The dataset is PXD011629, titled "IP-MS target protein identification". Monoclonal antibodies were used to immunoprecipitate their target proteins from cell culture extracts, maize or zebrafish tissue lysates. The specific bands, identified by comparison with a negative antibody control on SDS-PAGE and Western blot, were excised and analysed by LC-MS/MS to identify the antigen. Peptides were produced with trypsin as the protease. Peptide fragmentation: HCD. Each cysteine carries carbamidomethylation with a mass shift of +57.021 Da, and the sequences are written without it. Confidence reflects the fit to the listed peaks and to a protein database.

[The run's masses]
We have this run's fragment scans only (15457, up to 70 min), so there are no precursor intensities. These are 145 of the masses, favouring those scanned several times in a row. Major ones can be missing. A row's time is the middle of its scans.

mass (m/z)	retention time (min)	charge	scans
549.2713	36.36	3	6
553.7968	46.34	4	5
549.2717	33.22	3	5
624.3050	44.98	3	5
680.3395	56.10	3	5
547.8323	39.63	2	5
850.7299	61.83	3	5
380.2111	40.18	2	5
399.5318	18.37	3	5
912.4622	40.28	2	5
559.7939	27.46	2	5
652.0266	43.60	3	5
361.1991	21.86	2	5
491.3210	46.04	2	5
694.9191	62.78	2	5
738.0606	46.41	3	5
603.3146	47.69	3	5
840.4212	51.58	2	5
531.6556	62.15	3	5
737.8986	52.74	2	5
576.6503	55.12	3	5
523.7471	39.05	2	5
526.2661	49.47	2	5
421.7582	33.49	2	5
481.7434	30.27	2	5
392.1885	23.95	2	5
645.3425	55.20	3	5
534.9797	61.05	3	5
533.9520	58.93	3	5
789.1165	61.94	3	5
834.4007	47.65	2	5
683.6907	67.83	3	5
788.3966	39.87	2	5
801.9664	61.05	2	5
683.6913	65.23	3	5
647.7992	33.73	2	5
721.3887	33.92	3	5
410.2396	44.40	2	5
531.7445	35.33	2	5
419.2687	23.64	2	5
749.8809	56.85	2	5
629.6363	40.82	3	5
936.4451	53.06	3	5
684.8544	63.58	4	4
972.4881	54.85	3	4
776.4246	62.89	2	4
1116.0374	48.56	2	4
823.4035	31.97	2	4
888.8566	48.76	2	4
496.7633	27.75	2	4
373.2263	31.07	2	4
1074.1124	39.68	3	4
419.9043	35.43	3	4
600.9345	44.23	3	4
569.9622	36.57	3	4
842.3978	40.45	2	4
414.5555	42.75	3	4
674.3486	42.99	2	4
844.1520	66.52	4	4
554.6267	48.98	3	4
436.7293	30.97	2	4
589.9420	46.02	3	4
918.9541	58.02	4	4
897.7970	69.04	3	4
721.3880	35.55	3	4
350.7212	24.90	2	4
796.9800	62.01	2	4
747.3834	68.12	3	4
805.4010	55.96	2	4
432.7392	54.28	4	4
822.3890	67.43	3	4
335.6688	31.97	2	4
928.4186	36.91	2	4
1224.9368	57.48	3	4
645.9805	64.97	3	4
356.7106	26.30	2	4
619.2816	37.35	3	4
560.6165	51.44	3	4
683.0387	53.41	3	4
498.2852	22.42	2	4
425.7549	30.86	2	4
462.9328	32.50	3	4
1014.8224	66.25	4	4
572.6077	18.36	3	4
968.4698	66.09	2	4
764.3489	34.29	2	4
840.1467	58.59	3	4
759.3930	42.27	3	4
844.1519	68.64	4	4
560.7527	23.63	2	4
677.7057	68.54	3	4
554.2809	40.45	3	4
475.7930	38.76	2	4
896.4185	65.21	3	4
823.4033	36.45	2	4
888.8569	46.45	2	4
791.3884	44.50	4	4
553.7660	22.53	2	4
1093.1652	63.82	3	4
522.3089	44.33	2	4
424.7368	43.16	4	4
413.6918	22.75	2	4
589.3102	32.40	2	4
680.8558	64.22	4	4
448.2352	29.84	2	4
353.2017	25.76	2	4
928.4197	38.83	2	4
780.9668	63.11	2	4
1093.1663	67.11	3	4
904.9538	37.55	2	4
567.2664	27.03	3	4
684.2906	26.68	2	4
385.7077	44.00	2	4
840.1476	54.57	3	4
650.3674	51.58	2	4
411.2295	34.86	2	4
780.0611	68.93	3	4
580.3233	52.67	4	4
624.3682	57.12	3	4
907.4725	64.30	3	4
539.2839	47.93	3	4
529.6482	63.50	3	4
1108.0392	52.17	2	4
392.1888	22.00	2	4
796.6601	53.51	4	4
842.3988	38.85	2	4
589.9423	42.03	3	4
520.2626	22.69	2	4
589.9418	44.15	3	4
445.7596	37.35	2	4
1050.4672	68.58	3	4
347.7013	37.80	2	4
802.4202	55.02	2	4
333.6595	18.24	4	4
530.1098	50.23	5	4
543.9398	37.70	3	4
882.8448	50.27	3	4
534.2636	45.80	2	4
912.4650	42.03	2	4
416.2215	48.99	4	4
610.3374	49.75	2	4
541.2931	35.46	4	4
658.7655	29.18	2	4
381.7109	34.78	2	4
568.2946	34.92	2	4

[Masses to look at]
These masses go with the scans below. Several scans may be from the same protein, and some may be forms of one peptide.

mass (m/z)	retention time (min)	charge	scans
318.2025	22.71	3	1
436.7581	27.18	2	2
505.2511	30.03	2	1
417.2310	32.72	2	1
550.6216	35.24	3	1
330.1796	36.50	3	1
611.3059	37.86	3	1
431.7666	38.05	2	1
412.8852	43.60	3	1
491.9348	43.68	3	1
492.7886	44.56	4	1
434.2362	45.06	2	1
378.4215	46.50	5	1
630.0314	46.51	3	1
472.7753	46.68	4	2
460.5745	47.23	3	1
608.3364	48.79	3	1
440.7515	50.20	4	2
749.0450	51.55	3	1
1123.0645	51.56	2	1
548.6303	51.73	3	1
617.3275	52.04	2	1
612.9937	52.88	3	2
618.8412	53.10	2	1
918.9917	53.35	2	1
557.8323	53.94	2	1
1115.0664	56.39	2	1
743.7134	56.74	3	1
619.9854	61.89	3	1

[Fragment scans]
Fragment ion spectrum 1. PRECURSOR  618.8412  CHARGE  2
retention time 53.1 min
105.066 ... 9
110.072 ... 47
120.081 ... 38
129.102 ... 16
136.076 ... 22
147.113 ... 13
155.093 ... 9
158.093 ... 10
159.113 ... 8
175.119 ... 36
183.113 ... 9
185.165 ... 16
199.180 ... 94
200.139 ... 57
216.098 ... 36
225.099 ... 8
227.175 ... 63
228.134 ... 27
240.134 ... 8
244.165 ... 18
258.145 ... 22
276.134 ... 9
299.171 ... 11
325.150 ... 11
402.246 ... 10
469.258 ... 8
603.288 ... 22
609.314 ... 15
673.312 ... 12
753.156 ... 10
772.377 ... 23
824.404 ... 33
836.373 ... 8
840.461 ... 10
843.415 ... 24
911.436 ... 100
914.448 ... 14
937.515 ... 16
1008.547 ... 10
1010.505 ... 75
Peptide: no confident match

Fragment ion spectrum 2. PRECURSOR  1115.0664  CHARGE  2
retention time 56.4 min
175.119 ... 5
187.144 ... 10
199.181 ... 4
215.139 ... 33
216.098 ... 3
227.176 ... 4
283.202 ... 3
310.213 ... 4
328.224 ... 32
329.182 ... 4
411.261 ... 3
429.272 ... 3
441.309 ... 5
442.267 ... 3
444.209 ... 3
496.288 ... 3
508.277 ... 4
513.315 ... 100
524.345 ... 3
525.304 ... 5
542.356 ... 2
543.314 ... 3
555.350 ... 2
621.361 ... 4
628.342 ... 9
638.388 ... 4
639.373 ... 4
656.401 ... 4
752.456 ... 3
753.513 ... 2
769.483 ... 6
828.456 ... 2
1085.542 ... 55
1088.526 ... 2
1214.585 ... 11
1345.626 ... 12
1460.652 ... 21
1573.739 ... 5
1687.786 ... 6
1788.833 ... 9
Peptide: TLLITNIDMEPCTVDPQLR [99%]
Source protein: A-kinase anchor protein 11 (AKAP11, Q9UKA4, Homo sapiens)
Marked peaks:
- y_4, 513.315
- y_9, 1085.542
- b_2, 215.139
- b_3, 328.224
- y_12, 1460.652
- y_11, 1345.626
- y_10, 1214.585
- a_2, 187.144
- y_5, 628.342
- y_15, 1788.833
- y_14, 1687.786
- b_7, 769.483
- y_13, 1573.739
- y_1, 175.119
- b_4, 441.309
- b_6-H2O, 638.388
- b_6, 656.401
- b_3-H2O, 310.213
- int ITN, 329.182
- b_6-NH3, 639.373
- int LL, 227.176
- int LL-CO, 199.181
- int TN, 216.098
- b_7-NH3, 752.456
- int LITN, 442.267
- b_5-H2O, 524.345
- y_4-NH3, 496.288
- int TNID, 444.209
- b_5, 542.356
- y_7, 828.456

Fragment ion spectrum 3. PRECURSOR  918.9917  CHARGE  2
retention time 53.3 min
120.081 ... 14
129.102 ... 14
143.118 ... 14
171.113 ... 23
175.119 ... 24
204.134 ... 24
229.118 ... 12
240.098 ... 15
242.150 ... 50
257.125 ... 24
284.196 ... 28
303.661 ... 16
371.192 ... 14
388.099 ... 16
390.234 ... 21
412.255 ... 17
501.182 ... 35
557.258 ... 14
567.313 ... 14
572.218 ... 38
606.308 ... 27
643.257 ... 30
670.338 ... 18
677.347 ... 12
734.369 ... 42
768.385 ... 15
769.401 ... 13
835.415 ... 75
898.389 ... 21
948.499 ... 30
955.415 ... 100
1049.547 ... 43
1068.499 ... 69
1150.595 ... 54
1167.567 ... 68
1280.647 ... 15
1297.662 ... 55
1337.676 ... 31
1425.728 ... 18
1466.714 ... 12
Peptide: GLIQQFTTITGASESVGK [99%]
Source protein: UBX domain-containing protein 7 (UBXN7, O94888, Homo sapiens)
Marked peaks:
- y_9, 835.415
- y_13, 1297.662
- y_12, 1150.595
- int IQ, 242.150
- y_11, 1049.547
- y_8, 734.369
- y_10, 948.499
- b_3, 284.196
- y_6, 606.308
- int QQ, 257.125
- y_2, 204.134
- b_2, 171.113
- y_4, 390.234
- y_14, 1425.728
- b_4, 412.255
- y_15-H2O 2+, 768.385
- y_13-NH3, 1280.647
- y_1-H2O, 129.102
- a_2, 143.118
- immonium F, 120.081
- y_7, 677.347

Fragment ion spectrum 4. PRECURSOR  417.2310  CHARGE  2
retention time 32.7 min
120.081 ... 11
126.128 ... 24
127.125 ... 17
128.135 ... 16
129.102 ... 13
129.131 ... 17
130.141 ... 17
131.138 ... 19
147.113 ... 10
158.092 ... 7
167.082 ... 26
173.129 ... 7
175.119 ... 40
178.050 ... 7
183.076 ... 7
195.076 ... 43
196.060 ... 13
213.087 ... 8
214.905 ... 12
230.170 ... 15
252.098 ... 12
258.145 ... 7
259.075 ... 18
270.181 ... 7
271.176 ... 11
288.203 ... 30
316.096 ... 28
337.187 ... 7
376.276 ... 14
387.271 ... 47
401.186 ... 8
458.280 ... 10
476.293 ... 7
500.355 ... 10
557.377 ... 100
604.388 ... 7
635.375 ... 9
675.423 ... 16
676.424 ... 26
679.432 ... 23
Peptide: (+42.01)-M(+15.99)SGIVLR [99%]
Source protein: Uncharacterized protein (B6UAU5, Zea mays)
Marked peaks:
- y_5, 557.377
- y_3, 387.271
- y_1, 175.119
- y_2, 288.203
- b_3-H2O, 316.096
- b_2-H2O, 259.075
- y_2-NH3, 271.176
- y_4, 500.355
- b_2-CH4SO, 213.087
- int GIV, 270.181
- y_1-NH3, 158.092
- int SGI, 258.145

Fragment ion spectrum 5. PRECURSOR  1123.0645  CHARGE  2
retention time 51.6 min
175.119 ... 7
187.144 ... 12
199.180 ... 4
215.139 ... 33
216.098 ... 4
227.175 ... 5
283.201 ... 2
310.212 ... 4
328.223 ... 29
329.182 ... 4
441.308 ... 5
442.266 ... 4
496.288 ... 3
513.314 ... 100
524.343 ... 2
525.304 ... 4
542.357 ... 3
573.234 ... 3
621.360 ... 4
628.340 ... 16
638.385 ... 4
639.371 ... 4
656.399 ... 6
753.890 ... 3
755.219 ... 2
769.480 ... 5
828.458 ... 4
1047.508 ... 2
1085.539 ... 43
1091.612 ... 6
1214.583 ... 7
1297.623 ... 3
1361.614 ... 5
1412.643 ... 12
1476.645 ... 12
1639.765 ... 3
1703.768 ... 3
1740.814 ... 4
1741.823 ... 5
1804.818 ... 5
Against scan 2, this peptide measures about 16.00 Da heavier. Recurring here: scan 2's b_6, b_7, y_1, y_4, y_5, y_7, y_9 and y_10. Moved by the same mass: scan 2's y_11 to 1361.614, y_12 to 1476.645, y_14 to 1703.768, y_15 to 1804.818.
Peptide: TLLITNIDM(+15.99)EPCTVDPQLR [99%]
Source protein: A-kinase anchor protein 11 (AKAP11, Q9UKA4, Homo sapiens)
Marked peaks:
- y_4, 513.314
- y_9, 1085.539
- b_2, 215.139
- b_3, 328.223
- y_5, 628.340
- y_12-CH4SO, 1412.643
- y_12, 1476.645
- a_2, 187.144
- y_10, 1214.583
- y_1, 175.119
- b_6, 656.399
- y_11, 1361.614
- b_4, 441.308
- b_7, 769.480
- y_15, 1804.818
- y_15-CH4SO isotope, 1741.823
- int LL, 227.175
- b_6-H2O, 638.385
- y_7, 828.458
- int TN, 216.098
- y_15-CH4SO, 1740.814
- int ITN, 329.182
- int LL-CO, 199.180
- int LITN, 442.266
- b_6-NH3, 639.371
- b_3-H2O, 310.212
- y_11-CH4SO, 1297.623
- y_14, 1703.768
- y_14-CH4SO, 1639.765
- y_4-NH3, 496.288
- b_5, 542.357
- int PCTVD, 573.234
- b_5-H2O, 524.343

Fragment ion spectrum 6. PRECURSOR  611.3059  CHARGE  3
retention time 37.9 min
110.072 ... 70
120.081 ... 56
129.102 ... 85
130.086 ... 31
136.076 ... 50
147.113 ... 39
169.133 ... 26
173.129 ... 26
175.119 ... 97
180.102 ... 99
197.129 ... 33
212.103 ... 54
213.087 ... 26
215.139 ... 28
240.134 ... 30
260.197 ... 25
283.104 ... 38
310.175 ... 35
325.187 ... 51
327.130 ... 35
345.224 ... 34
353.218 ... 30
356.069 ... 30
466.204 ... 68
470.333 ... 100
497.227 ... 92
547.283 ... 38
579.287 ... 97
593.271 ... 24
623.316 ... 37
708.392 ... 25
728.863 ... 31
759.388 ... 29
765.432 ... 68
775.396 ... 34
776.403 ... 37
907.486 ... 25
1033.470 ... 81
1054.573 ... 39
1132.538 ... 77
Peptide: HNDVIPTM(+15.99)AQGVIEYK selected as M+1 [90%]
Source protein: [Pyruvate dehydrogenase (acetyl-transferring)] kinase isozyme 1, mitochondrial (PDK1, Q15118, Homo sapiens)
Marked peaks:
- b_5, 579.287
- y_1-H2O, 129.102
- immonium H, 110.072
- b_4, 466.204
- immonium Y, 136.076
- y_1, 147.113
- y_2, 310.175
- y_1-NH3, 130.086
- y_6, 708.392
- y_8, 907.486

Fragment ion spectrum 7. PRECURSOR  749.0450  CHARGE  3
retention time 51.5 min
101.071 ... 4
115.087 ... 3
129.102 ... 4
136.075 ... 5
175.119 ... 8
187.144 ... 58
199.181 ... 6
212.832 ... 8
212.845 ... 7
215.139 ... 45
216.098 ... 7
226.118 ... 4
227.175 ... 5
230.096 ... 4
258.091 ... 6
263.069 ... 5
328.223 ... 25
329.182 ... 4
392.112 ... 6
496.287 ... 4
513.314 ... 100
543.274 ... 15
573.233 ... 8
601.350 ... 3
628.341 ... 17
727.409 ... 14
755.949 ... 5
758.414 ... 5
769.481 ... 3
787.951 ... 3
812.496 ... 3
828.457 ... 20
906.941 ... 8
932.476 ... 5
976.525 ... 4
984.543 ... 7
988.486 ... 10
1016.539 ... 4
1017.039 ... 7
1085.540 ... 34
Same neutral mass as scan 5, at another charge and at about the same time. The peaks in common include that scan's b_2, b_3, b_7, y_1, y_4, y_5, y_7 and y_9.
Peptide: TLLITNIDM(+15.99)EPCTVDPQLR [99%]
Source protein: A-kinase anchor protein 11 (AKAP11, Q9UKA4, Homo sapiens)
Marked peaks:
- y_4, 513.314
- a_2, 187.144
- b_2, 215.139
- y_9, 1085.540
- b_3, 328.223
- y_7, 828.457
- y_5, 628.341
- y_9 2+, 543.274
- y_6, 727.409
- y_8, 988.486
- y_1, 175.119
- int PCTVD, 573.233
- int TN, 216.098
- int PC, 258.091
- int DM(+15.99)E, 392.112
- int LL-CO, 199.181
- int DM(+15.99), 263.069
- int LL, 227.175
- int PC-CO, 230.096
- int ITN, 329.182
- immonium Q, 101.071
- y_4-NH3, 496.287
- int PQ, 226.118
- b_7, 769.481

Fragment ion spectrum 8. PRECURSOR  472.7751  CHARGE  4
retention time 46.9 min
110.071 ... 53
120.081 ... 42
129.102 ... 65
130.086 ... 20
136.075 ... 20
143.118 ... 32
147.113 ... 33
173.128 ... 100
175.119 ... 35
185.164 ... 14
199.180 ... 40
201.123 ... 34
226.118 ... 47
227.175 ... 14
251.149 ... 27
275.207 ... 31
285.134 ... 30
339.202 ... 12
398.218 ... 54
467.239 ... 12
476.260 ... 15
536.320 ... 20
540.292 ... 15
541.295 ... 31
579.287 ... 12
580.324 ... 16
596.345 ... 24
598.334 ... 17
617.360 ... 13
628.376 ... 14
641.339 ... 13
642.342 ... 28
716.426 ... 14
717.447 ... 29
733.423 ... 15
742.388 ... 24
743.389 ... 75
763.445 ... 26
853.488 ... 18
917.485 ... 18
Peptide: IFHLSVPQIHVNLDKK [99%]
Source protein: A-kinase anchor protein 11 (AKAP11, Q9UKA4, Homo sapiens)
Marked peaks:
- y_1-H2O, 129.102
- b_3, 398.218
- immonium H, 110.071
- immonium F, 120.081
- y_1, 147.113
- y_2, 275.207
- y_10 2+, 596.345
- y_1-NH3, 130.086
- y_7, 853.488
- b_5, 598.334
- b_5-H2O, 580.324
- int PQIH, 476.260
- y_6, 716.426
- y_5, 617.360
- int PQI, 339.202

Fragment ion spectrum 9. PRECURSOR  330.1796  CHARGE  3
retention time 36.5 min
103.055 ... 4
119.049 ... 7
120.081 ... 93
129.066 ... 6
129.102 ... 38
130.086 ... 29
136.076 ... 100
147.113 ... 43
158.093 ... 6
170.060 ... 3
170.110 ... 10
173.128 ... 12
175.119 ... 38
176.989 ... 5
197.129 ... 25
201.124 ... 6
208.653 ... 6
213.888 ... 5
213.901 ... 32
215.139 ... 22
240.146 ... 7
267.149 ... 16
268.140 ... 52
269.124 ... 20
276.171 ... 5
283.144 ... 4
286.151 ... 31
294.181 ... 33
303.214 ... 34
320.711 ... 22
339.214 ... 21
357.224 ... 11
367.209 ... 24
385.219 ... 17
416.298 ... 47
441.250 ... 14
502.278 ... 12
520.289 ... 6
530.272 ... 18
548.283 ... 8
Peptide: ERVYFFK [99%]
Source protein: Vitronectin (VTN, P04004, Homo sapiens)
Marked peaks:
- immonium Y, 136.076
- immonium F, 120.081
- b_2-H2O, 268.140
- y_1, 147.113
- y_1-H2O, 129.102
- y_2, 294.181
- b_2, 286.151
- y_1-NH3, 130.086
- b_3-H2O, 367.209
- b_2-NH3, 269.124
- b_4-H2O, 530.272
- b_3, 385.219
- y_3, 441.250
- a_3, 357.224
- b_4, 548.283
- a_4, 520.289
- y_2-H2O, 276.171

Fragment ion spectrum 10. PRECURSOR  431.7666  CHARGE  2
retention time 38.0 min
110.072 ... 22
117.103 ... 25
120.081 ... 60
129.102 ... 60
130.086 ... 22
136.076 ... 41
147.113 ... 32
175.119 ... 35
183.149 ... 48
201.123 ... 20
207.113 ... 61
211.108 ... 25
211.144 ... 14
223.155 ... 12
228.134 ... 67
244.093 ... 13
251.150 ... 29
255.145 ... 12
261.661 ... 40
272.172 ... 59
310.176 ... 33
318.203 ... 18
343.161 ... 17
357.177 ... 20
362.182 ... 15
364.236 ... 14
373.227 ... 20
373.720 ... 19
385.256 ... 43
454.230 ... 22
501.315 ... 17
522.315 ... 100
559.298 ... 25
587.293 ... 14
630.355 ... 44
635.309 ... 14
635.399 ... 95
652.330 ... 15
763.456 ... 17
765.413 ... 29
Peptide: GVALHLPR [99%]
Source protein: NEP1-interacting protein-like 2 (ATL24_2, A0A3L6F0B2, Zea mays)
Marked peaks:
- y_4, 522.315
- y_5, 635.399
- b_3, 228.134
- a_2, 129.102
- y_2, 272.172
- int LP-CO, 183.149
- y_3, 385.256
- y_4 2+, 261.661
- y_1, 175.119
- int LH, 251.150
- immonium H, 110.072
- y_5 2+, 318.203
- int LP, 211.144
- int LHL, 364.236
- y_2-NH3, 255.145
- int LH-CO, 223.155

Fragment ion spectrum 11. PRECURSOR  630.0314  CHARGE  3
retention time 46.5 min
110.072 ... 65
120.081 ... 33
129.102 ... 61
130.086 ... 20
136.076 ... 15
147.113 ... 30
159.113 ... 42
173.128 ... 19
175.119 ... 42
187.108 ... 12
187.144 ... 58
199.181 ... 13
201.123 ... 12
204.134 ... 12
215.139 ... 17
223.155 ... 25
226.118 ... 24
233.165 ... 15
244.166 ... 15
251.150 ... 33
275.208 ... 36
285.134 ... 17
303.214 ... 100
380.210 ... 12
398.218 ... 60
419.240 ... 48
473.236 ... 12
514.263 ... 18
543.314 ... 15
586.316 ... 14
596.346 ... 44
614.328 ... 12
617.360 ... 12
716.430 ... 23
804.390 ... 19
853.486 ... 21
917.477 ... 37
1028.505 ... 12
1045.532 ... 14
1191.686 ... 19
The same neutral mass as scan 8, in a different charge state and at about the same time. The peaks in common include scan 8's b_3, y_1, y_2, y_5, y_6, y_7 and y_10 2+.
Peptide: IFHLSVPQIHVNLDKK [90%]
Source protein: A-kinase anchor protein 11 (AKAP11, Q9UKA4, Homo sapiens)
Marked peaks:
- immonium H, 110.072
- y_1-H2O, 129.102
- b_3, 398.218
- y_10 2+, 596.346
- y_2, 275.208
- immonium F, 120.081
- y_1, 147.113
- y_6, 716.430
- y_7, 853.486
- y_1-NH3, 130.086
- y_10, 1191.686
- a_2, 233.165
- y_14 3+, 543.314
- y_3-NH3 2+, 187.108
- y_5, 617.360
- b_3-H2O, 380.210

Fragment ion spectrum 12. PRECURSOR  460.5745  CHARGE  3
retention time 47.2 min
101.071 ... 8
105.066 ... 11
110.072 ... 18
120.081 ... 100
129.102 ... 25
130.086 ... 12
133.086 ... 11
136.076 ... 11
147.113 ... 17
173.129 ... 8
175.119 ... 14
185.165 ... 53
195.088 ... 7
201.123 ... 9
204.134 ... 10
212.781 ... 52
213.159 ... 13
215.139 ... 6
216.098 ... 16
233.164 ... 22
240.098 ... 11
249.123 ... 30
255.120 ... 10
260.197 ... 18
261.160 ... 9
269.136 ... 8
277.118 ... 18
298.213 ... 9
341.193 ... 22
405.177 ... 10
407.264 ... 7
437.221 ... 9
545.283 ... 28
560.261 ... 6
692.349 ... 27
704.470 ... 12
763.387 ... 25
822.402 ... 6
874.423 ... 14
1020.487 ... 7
Peptide: VLFEQAFGFHGK [99%]
Source protein: REST corepressor 2 (RCOR2, Q8IZ40, Homo sapiens)
Marked peaks:
- immonium F, 120.081
- a_2, 185.165
- int FE-CO, 249.123
- y_5, 545.283
- y_6, 692.349
- y_1-H2O, 129.102
- y_7, 763.387
- int LF-CO, 233.164
- y_3, 341.193
- int FE, 277.118
- immonium H, 110.072
- y_1, 147.113
- y_8-NH3, 874.423
- b_2, 213.159
- y_1-NH3, 130.086
- y_2, 204.134
- int FEQ, 405.177
- int LF, 261.160
- immonium Q, 101.071
- y_9, 1020.487
- int HG, 195.088

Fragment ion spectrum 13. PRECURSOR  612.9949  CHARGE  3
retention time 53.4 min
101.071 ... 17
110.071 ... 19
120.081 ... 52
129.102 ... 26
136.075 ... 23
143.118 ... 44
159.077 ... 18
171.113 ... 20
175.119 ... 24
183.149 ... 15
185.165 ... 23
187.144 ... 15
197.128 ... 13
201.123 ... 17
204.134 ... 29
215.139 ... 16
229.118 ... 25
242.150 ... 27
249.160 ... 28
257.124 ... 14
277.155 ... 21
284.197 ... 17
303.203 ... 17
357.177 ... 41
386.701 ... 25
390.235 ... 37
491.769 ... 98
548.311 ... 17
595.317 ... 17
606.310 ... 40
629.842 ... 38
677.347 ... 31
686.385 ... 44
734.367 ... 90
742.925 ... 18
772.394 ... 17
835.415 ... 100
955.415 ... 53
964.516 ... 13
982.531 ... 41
Same neutral mass as scan 3, at another charge and at about the same time. Shared peaks include scan 3's b_2, b_3, y_2, y_4, y_6, y_7, y_8 and y_9.
Peptide: GLIQQFTTITGASESVGK [99%]
Source protein: UBX domain-containing protein 7 (UBXN7, O94888, Homo sapiens)
Marked peaks:
- y_9, 835.415
- y_8, 734.367
- immonium F, 120.081
- a_2, 143.118
- y_6, 606.310
- y_4, 390.235
- y_7, 677.347
- y_2, 204.134
- y_1-H2O, 129.102
- b_2, 171.113
- immonium Q, 101.071
- b_3, 284.197
- y_3, 303.203

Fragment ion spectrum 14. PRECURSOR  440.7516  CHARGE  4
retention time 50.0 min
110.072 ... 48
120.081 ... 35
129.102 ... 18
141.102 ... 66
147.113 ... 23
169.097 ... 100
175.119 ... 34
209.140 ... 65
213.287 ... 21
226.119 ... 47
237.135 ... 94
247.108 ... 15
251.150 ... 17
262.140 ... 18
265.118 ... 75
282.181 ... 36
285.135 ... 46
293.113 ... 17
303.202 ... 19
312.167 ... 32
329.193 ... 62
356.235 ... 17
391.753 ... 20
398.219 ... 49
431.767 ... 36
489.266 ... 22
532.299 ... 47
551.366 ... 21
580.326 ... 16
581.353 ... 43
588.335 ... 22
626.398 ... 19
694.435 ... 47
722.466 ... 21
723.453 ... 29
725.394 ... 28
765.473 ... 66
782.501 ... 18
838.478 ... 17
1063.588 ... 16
Relative to scan 8, the neutral mass is about 128.09 Da lighter. Recurring here: scan 8's b_3 and y_1. Moved by the same mass, divided by the ion's charge: that scan's y_5 to 489.266 (y_4 here), y_6 to 588.335 (y_5 here), y_7 to 725.394 (y_6 here), y_10 2+ to 532.299 (y_9 2+ here).
Peptide: IFHLSVPQIHVNLDK [99%]
Source protein: A-kinase anchor protein 11 (AKAP11, Q9UKA4, Homo sapiens)
Marked peaks:
- b_3, 398.219
- immonium H, 110.072
- y_9 2+, 532.299
- immonium F, 120.081
- y_6, 725.394
- y_1, 147.113
- y_4, 489.266
- y_5, 588.335
- y_1-H2O, 129.102
- y_2, 262.140
- y_7, 838.478
- b_5-H2O, 580.326
- y_9, 1063.588

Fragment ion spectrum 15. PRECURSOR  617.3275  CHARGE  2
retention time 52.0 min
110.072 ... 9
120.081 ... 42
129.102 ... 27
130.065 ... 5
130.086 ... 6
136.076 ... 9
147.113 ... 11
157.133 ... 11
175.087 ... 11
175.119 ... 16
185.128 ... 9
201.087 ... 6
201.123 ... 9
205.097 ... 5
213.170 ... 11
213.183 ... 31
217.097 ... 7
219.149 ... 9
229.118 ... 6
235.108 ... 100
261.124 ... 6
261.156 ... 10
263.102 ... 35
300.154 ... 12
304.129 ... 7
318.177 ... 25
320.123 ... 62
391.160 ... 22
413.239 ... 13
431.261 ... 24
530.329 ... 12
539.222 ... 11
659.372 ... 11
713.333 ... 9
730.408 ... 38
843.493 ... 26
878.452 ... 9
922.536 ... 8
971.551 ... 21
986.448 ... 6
Peptide: DFGAIAEVIGNK [99%]
Source protein: REST corepressor 2 (RCOR2, Q8IZ40, Homo sapiens)
Marked peaks:
- a_2, 235.108
- b_3, 320.123
- immonium F, 120.081
- y_7, 730.408
- b_2, 263.102
- y_1-H2O, 129.102
- y_8, 843.493
- y_3, 318.177
- y_4, 431.261
- b_4, 391.160
- y_10, 971.551
- int IAEV, 413.239
- int AEV, 300.154
- y_5, 530.329
- int AI-CO, 157.133
- y_1, 147.113
- y_6, 659.372
- y_2, 261.156
- int EV-CO, 201.123
- int AI, 185.128
- int AE, 201.087
- int EV, 229.118
- y_1-NH3, 130.086
- int FG, 205.097

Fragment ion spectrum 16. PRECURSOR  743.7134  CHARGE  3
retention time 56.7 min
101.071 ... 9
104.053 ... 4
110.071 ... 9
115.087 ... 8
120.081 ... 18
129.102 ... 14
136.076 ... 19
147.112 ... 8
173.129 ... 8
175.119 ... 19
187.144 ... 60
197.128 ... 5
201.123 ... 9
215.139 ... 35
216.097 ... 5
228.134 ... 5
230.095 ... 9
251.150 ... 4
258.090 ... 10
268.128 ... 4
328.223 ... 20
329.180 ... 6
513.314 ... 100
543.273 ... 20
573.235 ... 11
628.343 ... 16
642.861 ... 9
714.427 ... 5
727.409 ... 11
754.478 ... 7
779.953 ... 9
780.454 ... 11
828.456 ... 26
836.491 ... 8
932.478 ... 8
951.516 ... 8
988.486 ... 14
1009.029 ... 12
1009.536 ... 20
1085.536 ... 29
Same neutral mass as scan 2, in a different charge state and at about the same time. The peaks in common include that scan's b_2, b_3, y_1, y_4, y_5, y_7 and y_9.
Peptide: TLLITNIDMEPCTVDPQLR [99%]
Source protein: A-kinase anchor protein 11 (AKAP11, Q9UKA4, Homo sapiens)
Marked peaks:
- y_4, 513.314
- a_2, 187.144
- b_2, 215.139
- y_9, 1085.536
- y_7, 828.456
- y_9 2+, 543.273
- b_3, 328.223
- y_1, 175.119
- y_5, 628.343
- y_8, 988.486
- y_6, 727.409
- int PCTVD, 573.235
- int PC, 258.090
- immonium Q, 101.071
- int PC-CO, 230.095
- int TV, 201.123
- int TV-CO, 173.129
- int ITN, 329.180
- b_2-H2O, 197.128
- int NI, 228.134
- int TN, 216.097
- immonium M, 104.053

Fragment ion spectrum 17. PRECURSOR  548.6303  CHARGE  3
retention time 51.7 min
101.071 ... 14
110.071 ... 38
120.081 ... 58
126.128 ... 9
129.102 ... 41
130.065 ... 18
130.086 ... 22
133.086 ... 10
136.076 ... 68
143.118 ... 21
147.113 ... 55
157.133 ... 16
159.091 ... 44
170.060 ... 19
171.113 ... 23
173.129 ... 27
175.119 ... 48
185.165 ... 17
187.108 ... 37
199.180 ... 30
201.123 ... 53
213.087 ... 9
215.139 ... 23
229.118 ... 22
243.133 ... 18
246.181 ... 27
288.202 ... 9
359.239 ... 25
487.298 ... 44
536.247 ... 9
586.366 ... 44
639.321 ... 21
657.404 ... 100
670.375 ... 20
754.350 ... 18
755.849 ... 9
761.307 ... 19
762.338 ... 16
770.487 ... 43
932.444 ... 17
Peptide: WTTDEQLLAVQAIR [99%]
Source protein: REST corepressor 2 (RCOR2, Q8IZ40, Homo sapiens)
Marked peaks:
- y_6, 657.404
- y_1, 175.119
- y_4, 487.298
- immonium W, 159.091
- y_5, 586.366
- y_7, 770.487
- y_3, 359.239
- b_6, 761.307
- immonium Q, 101.071
- y_2, 288.202

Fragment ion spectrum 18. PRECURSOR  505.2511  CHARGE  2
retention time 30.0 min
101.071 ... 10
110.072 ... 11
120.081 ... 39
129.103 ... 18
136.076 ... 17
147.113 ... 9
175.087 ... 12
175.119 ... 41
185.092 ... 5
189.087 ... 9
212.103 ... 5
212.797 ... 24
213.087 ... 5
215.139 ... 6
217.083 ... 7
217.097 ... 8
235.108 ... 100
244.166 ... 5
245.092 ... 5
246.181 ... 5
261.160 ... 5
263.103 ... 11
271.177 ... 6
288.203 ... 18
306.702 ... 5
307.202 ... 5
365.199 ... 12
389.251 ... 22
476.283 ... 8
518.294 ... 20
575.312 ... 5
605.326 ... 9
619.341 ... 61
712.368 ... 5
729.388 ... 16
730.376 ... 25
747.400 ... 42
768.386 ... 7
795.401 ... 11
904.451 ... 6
Peptide: DFQTETIR [99%]
Source protein: UBX domain-containing protein 7 (UBXN7, O94888, Homo sapiens)
Marked peaks:
- a_2, 235.108
- y_5, 619.341
- y_6, 747.400
- y_1, 175.119
- immonium F, 120.081
- y_6-NH3, 730.376
- y_3, 389.251
- y_4, 518.294
- y_2, 288.203
- y_6-H2O, 729.388
- y_6-H2O 2+, 365.199
- b_2, 263.103
- immonium Q, 101.071
- int TI, 215.139
- y_2-NH3, 271.177
- b_2-H2O, 245.092

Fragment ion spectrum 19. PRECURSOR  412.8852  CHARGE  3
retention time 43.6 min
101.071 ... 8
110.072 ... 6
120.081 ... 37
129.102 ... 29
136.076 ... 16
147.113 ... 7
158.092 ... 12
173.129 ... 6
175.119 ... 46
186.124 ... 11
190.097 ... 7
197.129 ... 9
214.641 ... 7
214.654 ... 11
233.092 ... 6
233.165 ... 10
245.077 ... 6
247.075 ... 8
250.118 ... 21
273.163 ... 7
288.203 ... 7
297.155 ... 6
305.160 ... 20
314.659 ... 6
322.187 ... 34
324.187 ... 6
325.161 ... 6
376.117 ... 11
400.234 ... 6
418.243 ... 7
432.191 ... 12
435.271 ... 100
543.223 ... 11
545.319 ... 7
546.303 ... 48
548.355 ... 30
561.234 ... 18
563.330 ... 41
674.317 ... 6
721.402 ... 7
Peptide: DEKMGLQLFR [99%]
Source protein: WAP, Kazal, immunoglobulin, Kunitz and NTR domain-containing protein (wfikkn, Q6NUX0, Danio rerio)
Marked peaks:
- y_3, 435.271
- y_4-NH3, 546.303
- y_1, 175.119
- y_4, 563.330
- immonium F, 120.081
- y_2, 322.187
- y_2-NH3, 305.160
- b_5, 561.234
- y_1-NH3, 158.092
- b_5-H2O, 543.223
- immonium Q, 101.071
- y_3-NH3, 418.243
- y_4-H2O, 545.319
- b_6, 674.317
- b_2, 245.077

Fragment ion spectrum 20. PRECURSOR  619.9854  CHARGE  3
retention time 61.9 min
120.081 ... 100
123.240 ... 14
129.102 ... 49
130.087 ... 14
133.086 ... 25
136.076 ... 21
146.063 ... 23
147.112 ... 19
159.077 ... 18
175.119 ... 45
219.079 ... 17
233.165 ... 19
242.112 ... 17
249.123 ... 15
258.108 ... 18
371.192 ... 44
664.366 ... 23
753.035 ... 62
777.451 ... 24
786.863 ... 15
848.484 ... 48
Peptide: unassigned

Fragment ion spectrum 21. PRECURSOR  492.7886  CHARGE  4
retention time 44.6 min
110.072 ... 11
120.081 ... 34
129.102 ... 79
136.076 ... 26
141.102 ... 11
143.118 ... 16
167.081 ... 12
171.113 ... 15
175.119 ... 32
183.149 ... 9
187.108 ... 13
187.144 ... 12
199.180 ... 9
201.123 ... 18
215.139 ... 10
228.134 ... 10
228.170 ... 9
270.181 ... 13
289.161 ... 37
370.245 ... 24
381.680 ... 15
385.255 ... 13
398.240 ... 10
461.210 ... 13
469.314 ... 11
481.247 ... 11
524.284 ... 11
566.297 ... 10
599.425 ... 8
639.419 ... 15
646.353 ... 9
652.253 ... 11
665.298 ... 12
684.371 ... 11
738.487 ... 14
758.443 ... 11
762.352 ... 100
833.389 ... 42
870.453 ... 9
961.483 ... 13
Peptide: LKVGLQVVAVKAPGFGDNR [99%]
Source protein: 60 kDa heat shock protein, mitochondrial (HSPD1, P10809, Homo sapiens)
Marked peaks:
- y_7, 762.352
- y_8, 833.389
- y_2, 289.161
- immonium F, 120.081
- y_1, 175.119
- int AVKA, 370.245
- int GL-CO, 143.118
- int GL, 171.113
- b_6, 639.419
- y_7 2+, 381.680
- b_7, 738.487
- y_4, 461.210
- y_9, 961.483
- int VGL, 270.181
- y_6, 665.298
- y_9 2+, 481.247
- int VGLQ, 398.240
- int QV, 228.134
- y_11 2+, 566.297
- int KV, 228.170

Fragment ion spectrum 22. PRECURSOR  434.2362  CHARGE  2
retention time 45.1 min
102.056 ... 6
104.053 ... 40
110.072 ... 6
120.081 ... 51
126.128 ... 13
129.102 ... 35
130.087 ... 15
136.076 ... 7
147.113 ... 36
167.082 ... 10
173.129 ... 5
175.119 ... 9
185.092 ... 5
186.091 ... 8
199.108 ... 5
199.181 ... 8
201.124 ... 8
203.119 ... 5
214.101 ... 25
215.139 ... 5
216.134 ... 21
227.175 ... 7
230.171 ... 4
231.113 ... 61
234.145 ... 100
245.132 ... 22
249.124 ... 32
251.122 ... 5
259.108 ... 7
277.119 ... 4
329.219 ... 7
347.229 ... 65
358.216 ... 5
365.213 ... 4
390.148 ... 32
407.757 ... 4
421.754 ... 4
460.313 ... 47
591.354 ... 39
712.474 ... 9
Peptide: EFMLLSK [99%]
Source protein: A-kinase anchor protein 11 (AKAP11, Q9UKA4, Homo sapiens)
Marked peaks:
- y_2, 234.145
- y_3, 347.229
- immonium F, 120.081
- y_4, 460.313
- immonium M, 104.053
- y_5, 591.354
- y_1, 147.113
- y_1-H2O, 129.102
- b_3-H2O, 390.148
- a_2, 249.124
- int ML, 245.132
- y_2-H2O, 216.134
- y_1-NH3, 130.087
- int LS, 201.124
- int LL-CO, 199.181
- int LL, 227.175
- b_2-H2O, 259.108
- y_3-H2O, 329.219
- a_1, 102.056
- int MLL, 358.216
- int LS-CO, 173.129
- b_2, 277.119

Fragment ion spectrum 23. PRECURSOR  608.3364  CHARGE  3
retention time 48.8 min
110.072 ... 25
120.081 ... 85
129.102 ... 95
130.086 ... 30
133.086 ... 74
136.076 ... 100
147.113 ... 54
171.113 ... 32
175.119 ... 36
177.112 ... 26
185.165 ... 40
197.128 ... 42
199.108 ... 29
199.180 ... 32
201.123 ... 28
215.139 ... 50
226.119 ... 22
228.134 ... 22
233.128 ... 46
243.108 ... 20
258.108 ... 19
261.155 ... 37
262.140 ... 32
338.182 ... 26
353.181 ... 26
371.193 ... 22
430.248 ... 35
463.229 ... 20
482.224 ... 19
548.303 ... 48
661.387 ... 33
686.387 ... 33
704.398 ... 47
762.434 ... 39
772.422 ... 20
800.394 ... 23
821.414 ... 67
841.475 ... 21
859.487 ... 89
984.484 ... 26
Peptide: FKVDLTPYPTISSINK [90%]
Source protein: Maleylacetoacetate isomerase (GSTZ1, O43708, Homo sapiens)
Marked peaks:
- immonium Y, 136.076
- y_1-H2O, 129.102
- y_8, 859.487
- immonium F, 120.081
- y_1, 147.113
- int LT, 215.139
- y_5, 548.303
- b_6, 704.398
- int LT-H2O, 197.128
- y_7, 762.434
- y_2, 261.155
- y_8 2+, 430.248
- y_6, 661.387
- b_6-H2O, 686.387
- int TP-CO, 171.113
- y_1-NH3, 130.086
- int TP, 199.108
- int IS, 201.123
- int IN, 228.134
- y_8-H2O, 841.475

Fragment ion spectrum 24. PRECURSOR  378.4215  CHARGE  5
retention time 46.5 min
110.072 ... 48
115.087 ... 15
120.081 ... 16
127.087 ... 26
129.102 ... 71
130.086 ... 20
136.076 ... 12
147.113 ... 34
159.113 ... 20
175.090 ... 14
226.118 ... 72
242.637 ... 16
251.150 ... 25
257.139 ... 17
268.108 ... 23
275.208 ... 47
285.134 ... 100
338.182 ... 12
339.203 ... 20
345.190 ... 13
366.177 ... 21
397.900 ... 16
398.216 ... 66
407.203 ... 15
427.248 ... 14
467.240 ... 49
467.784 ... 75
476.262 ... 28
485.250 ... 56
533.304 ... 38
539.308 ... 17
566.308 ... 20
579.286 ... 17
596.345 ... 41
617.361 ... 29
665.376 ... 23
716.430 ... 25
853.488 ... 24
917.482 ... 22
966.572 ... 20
Same neutral mass as scan 8, in a different charge state and at about the same time. Shared peaks include scan 8's b_3, y_1, y_2, y_5, y_6, y_7 and y_10 2+.
Peptide: IFHLSVPQIHVNLDKK [98%]
Source protein: A-kinase anchor protein 11 (AKAP11, Q9UKA4, Homo sapiens)
Marked peaks:
- y_1-H2O, 129.102
- b_3, 398.216
- int FHLS, 485.250
- immonium H, 110.072
- y_2, 275.208
- y_10 2+, 596.345
- y_1, 147.113
- y_5, 617.361
- int PQIH, 476.262
- y_6, 716.430
- y_7, 853.488
- y_1-NH3, 130.086
- int PQI, 339.203
- y_8, 966.572
- y_9-NH3 2+, 539.308
- y_10 3+, 397.900
- immonium F, 120.081
- y_7 2+, 427.248
- int HLS, 338.182

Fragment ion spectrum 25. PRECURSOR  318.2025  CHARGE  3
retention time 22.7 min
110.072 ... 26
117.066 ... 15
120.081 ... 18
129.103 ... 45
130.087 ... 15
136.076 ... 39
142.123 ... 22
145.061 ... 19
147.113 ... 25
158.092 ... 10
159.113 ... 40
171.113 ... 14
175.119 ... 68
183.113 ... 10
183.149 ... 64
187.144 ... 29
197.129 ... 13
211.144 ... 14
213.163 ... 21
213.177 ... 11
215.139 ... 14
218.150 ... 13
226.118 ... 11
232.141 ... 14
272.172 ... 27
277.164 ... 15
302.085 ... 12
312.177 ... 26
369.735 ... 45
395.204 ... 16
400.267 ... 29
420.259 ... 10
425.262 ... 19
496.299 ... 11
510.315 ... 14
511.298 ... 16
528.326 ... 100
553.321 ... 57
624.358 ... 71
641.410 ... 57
Peptide: ITPIQKPR [99%]
Source protein: SWI/SNF-related matrix-associated actin-dependent regulator of chromatin subfamily A member 4 (SMARCA4, P51532, Homo sapiens)
Marked peaks:
- y_4, 528.326
- y_1, 175.119
- y_5, 641.410
- y_6 2+, 369.735
- a_2, 187.144
- y_3, 400.267
- y_2, 272.172
- y_4-NH3, 511.298
- y_4-H2O, 510.315
- b_2, 215.139
- b_2-H2O, 197.129
- y_1-NH3, 158.092
- y_7 2+, 420.259

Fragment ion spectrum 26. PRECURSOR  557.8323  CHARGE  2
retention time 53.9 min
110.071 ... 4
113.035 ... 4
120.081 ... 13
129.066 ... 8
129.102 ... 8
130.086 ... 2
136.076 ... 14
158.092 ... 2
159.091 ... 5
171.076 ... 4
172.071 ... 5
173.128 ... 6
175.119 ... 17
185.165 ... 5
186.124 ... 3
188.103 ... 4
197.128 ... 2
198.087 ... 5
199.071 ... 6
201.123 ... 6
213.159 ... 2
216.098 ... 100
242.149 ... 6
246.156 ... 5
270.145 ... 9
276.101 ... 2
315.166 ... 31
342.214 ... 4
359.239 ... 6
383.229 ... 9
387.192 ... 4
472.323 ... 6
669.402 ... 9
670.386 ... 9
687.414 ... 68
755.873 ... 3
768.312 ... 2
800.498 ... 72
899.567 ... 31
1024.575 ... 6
Peptide: TNVIQSLLAR [99%]
Source protein: Phosphatidylinositol-3-phosphatase SAC1 (SACM1L, Q9NTJ5, Homo sapiens) (or a close relative)
Marked peaks:
- b_2, 216.098
- y_7, 800.498
- y_6, 687.414
- y_8, 899.567
- b_3, 315.166
- y_1, 175.119
- y_6-NH3, 670.386
- y_6-H2O, 669.402
- y_4, 472.323
- y_3, 359.239
- b_2-NH3, 199.071
- int IQ, 242.149
- int SL, 201.123
- int SL-CO, 173.128
- b_2-H2O, 198.087
- int VI-CO, 185.165
- y_2, 246.156
- y_3-NH3, 342.214
- a_2, 188.103
- y_1-NH3, 158.092
- int VI, 213.159

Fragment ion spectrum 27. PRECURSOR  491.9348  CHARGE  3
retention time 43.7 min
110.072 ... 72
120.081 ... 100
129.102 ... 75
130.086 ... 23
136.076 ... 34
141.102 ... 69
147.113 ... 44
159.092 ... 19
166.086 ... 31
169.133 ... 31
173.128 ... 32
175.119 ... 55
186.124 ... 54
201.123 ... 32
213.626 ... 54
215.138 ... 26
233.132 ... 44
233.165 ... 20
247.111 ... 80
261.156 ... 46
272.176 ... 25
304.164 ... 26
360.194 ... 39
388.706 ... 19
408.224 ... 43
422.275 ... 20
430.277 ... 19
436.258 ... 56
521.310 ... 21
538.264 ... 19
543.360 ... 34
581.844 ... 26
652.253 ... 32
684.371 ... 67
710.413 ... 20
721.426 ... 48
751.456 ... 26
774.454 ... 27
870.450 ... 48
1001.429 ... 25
Peptide: M(+15.99)LLNQHSLLFGGK [90%]
Source protein: [Pyruvate dehydrogenase (acetyl-transferring)] kinase isozyme 1, mitochondrial (PDK1, Q15118, Homo sapiens)
Marked peaks:
- immonium F, 120.081
- y_1-H2O, 129.102
- immonium H, 110.072
- y_2-H2O, 186.124
- y_7, 721.426
- y_3, 261.156
- a_2, 233.132
- y_1, 147.113
- y_4, 408.224
- y_1-NH3, 130.086
- y_5, 521.310

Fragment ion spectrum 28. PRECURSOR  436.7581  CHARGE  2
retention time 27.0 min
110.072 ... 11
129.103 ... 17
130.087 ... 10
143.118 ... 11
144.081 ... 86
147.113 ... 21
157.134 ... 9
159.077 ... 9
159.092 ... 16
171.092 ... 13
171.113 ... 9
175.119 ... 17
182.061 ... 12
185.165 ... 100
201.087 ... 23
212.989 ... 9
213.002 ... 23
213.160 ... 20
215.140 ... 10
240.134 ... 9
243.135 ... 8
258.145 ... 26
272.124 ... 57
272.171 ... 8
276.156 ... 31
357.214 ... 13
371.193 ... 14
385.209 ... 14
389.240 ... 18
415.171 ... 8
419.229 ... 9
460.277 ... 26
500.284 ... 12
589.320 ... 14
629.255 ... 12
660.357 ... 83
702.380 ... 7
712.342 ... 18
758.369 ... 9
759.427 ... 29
Peptide: IVAEAIEK [99%]
Source protein: A-kinase anchor protein 11 (AKAP11, Q9UKA4, Homo sapiens)
Marked peaks:
- a_2, 185.165
- y_6, 660.357
- int AEA, 272.124
- y_2, 276.156
- y_7, 759.427
- y_2-H2O, 258.145
- y_4, 460.277
- int AE, 201.087
- y_1, 147.113
- b_2, 213.160
- y_3, 389.240
- y_1-H2O, 129.103
- int AEAI, 385.209
- y_5, 589.320
- int VAEA, 371.193
- int VA-CO, 143.118
- y_1-NH3, 130.087
- int IE-CO, 215.140
- int VA, 171.113
- int IE, 243.135

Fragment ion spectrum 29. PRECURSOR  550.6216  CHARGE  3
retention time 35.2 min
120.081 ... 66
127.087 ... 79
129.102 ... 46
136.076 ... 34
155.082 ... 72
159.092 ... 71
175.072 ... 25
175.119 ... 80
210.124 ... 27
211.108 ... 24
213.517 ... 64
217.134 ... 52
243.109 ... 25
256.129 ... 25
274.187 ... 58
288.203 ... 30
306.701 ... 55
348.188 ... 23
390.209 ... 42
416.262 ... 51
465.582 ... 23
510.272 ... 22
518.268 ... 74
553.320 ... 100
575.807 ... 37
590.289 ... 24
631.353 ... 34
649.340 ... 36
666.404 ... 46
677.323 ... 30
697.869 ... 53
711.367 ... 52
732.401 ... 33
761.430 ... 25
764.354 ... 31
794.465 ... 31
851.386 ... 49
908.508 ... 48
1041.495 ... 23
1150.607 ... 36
Peptide: GPTPFNQNQLHQLR [99%]
Source protein: SWI/SNF-related matrix-associated actin-dependent regulator of chromatin subfamily A member 4 (SMARCA4, P51532, Homo sapiens)
Marked peaks:
- y_4, 553.320
- y_1, 175.119
- a_2, 127.087
- b_2, 155.082
- immonium F, 120.081
- y_11 2+, 697.869
- y_3, 416.262
- y_7, 908.508
- y_5, 666.404
- y_9 2+, 575.807
- y_9, 1150.607
- y_10 2+, 649.340
- y_6, 794.465
- y_2, 288.203
- b_3, 256.129
- int NQ, 243.109
- y_11 3+, 465.582
- y_8-NH3 2+, 510.272
Probable second peptide in the scan: KYEM(+15.99)FAQTLQQSR (3+), giving y_3 390.209, y_4 518.268, y_5 631.353, y_6 732.401

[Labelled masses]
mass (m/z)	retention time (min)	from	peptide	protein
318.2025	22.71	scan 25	ITPIQKPR	SMARCA4
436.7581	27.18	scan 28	IVAEAIEK	AKAP11
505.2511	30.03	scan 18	DFQTETIR	UBXN7
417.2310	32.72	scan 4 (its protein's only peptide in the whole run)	(+42.01)-M(+15.99)SGIVLR	Uncharacterized protein (B6UAU5) (rests on one peptide)
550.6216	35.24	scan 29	GPTPFNQNQLHQLR	SMARCA4
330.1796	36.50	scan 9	ERVYFFK	VTN
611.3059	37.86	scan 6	HNDVIPTM(+15.99)AQGVIEYK selected as M+1	PDK1
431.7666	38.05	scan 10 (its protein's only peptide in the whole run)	GVALHLPR	NEP1-interacting protein-like 2 (A0A3L6F0B2) (rests on one peptide)
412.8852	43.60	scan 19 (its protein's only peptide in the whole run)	DEKMGLQLFR	wfikkn (rests on one peptide)
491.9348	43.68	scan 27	M(+15.99)LLNQHSLLFGGK	PDK1
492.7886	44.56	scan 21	LKVGLQVVAVKAPGFGDNR	HSPD1
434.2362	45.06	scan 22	EFMLLSK	AKAP11
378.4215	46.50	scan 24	IFHLSVPQIHVNLDKK	AKAP11
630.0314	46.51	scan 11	IFHLSVPQIHVNLDKK	AKAP11
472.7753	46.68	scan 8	IFHLSVPQIHVNLDKK	AKAP11
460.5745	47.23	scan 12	VLFEQAFGFHGK	RCOR2
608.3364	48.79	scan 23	FKVDLTPYPTISSINK	GSTZ1
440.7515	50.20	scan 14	IFHLSVPQIHVNLDK	AKAP11
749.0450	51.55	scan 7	TLLITNIDM(+15.99)EPCTVDPQLR	AKAP11
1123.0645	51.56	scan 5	TLLITNIDM(+15.99)EPCTVDPQLR	AKAP11
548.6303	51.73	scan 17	WTTDEQLLAVQAIR	RCOR2
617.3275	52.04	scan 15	DFGAIAEVIGNK	RCOR2
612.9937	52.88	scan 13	GLIQQFTTITGASESVGK	UBXN7
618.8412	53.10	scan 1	unknown	-
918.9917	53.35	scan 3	GLIQQFTTITGASESVGK	UBXN7
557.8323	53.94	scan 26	TNVIQSLLAR	SACM1L (or a close relative)
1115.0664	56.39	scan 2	TLLITNIDMEPCTVDPQLR	AKAP11
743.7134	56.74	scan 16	TLLITNIDMEPCTVDPQLR	AKAP11
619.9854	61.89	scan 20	unknown	-

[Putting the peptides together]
- Scans 2, 5, 7, 8, 11, 14, 16, 22, 24 and 28: 5 peptides of A-kinase anchor protein 11 (AKAP11, Q9UKA4, Homo sapiens). These scans cover residues 1632-1647, 1654-1661, 1809-1827 and 1852-1858 of its 1901 residues.
- Scans 3, 13 and 18: 2 peptides of UBX domain-containing protein 7 (UBXN7, O94888, Homo sapiens). These scans cover residues 15-32 and 113-120 of its 489 residues.
- Scans 6 and 27: 2 peptides of [Pyruvate dehydrogenase (acetyl-transferring)] kinase isozyme 1, mitochondrial (PDK1, Q15118, Homo sapiens). These scans cover residues 149-164 and 193-205 of its 436 residues.
- Scans 12, 15 and 17: 3 peptides of REST corepressor 2 (RCOR2, Q8IZ40, Homo sapiens). These scans cover residues 141-152, 332-345 and 350-361 of its 523 residues.
- Scans 25 and 29: 2 peptides of SWI/SNF-related matrix-associated actin-dependent regulator of chromatin subfamily A member 4 (SMARCA4, P51532, Homo sapiens). These scans cover residues 168-181 and 352-359 of its 1647 residues.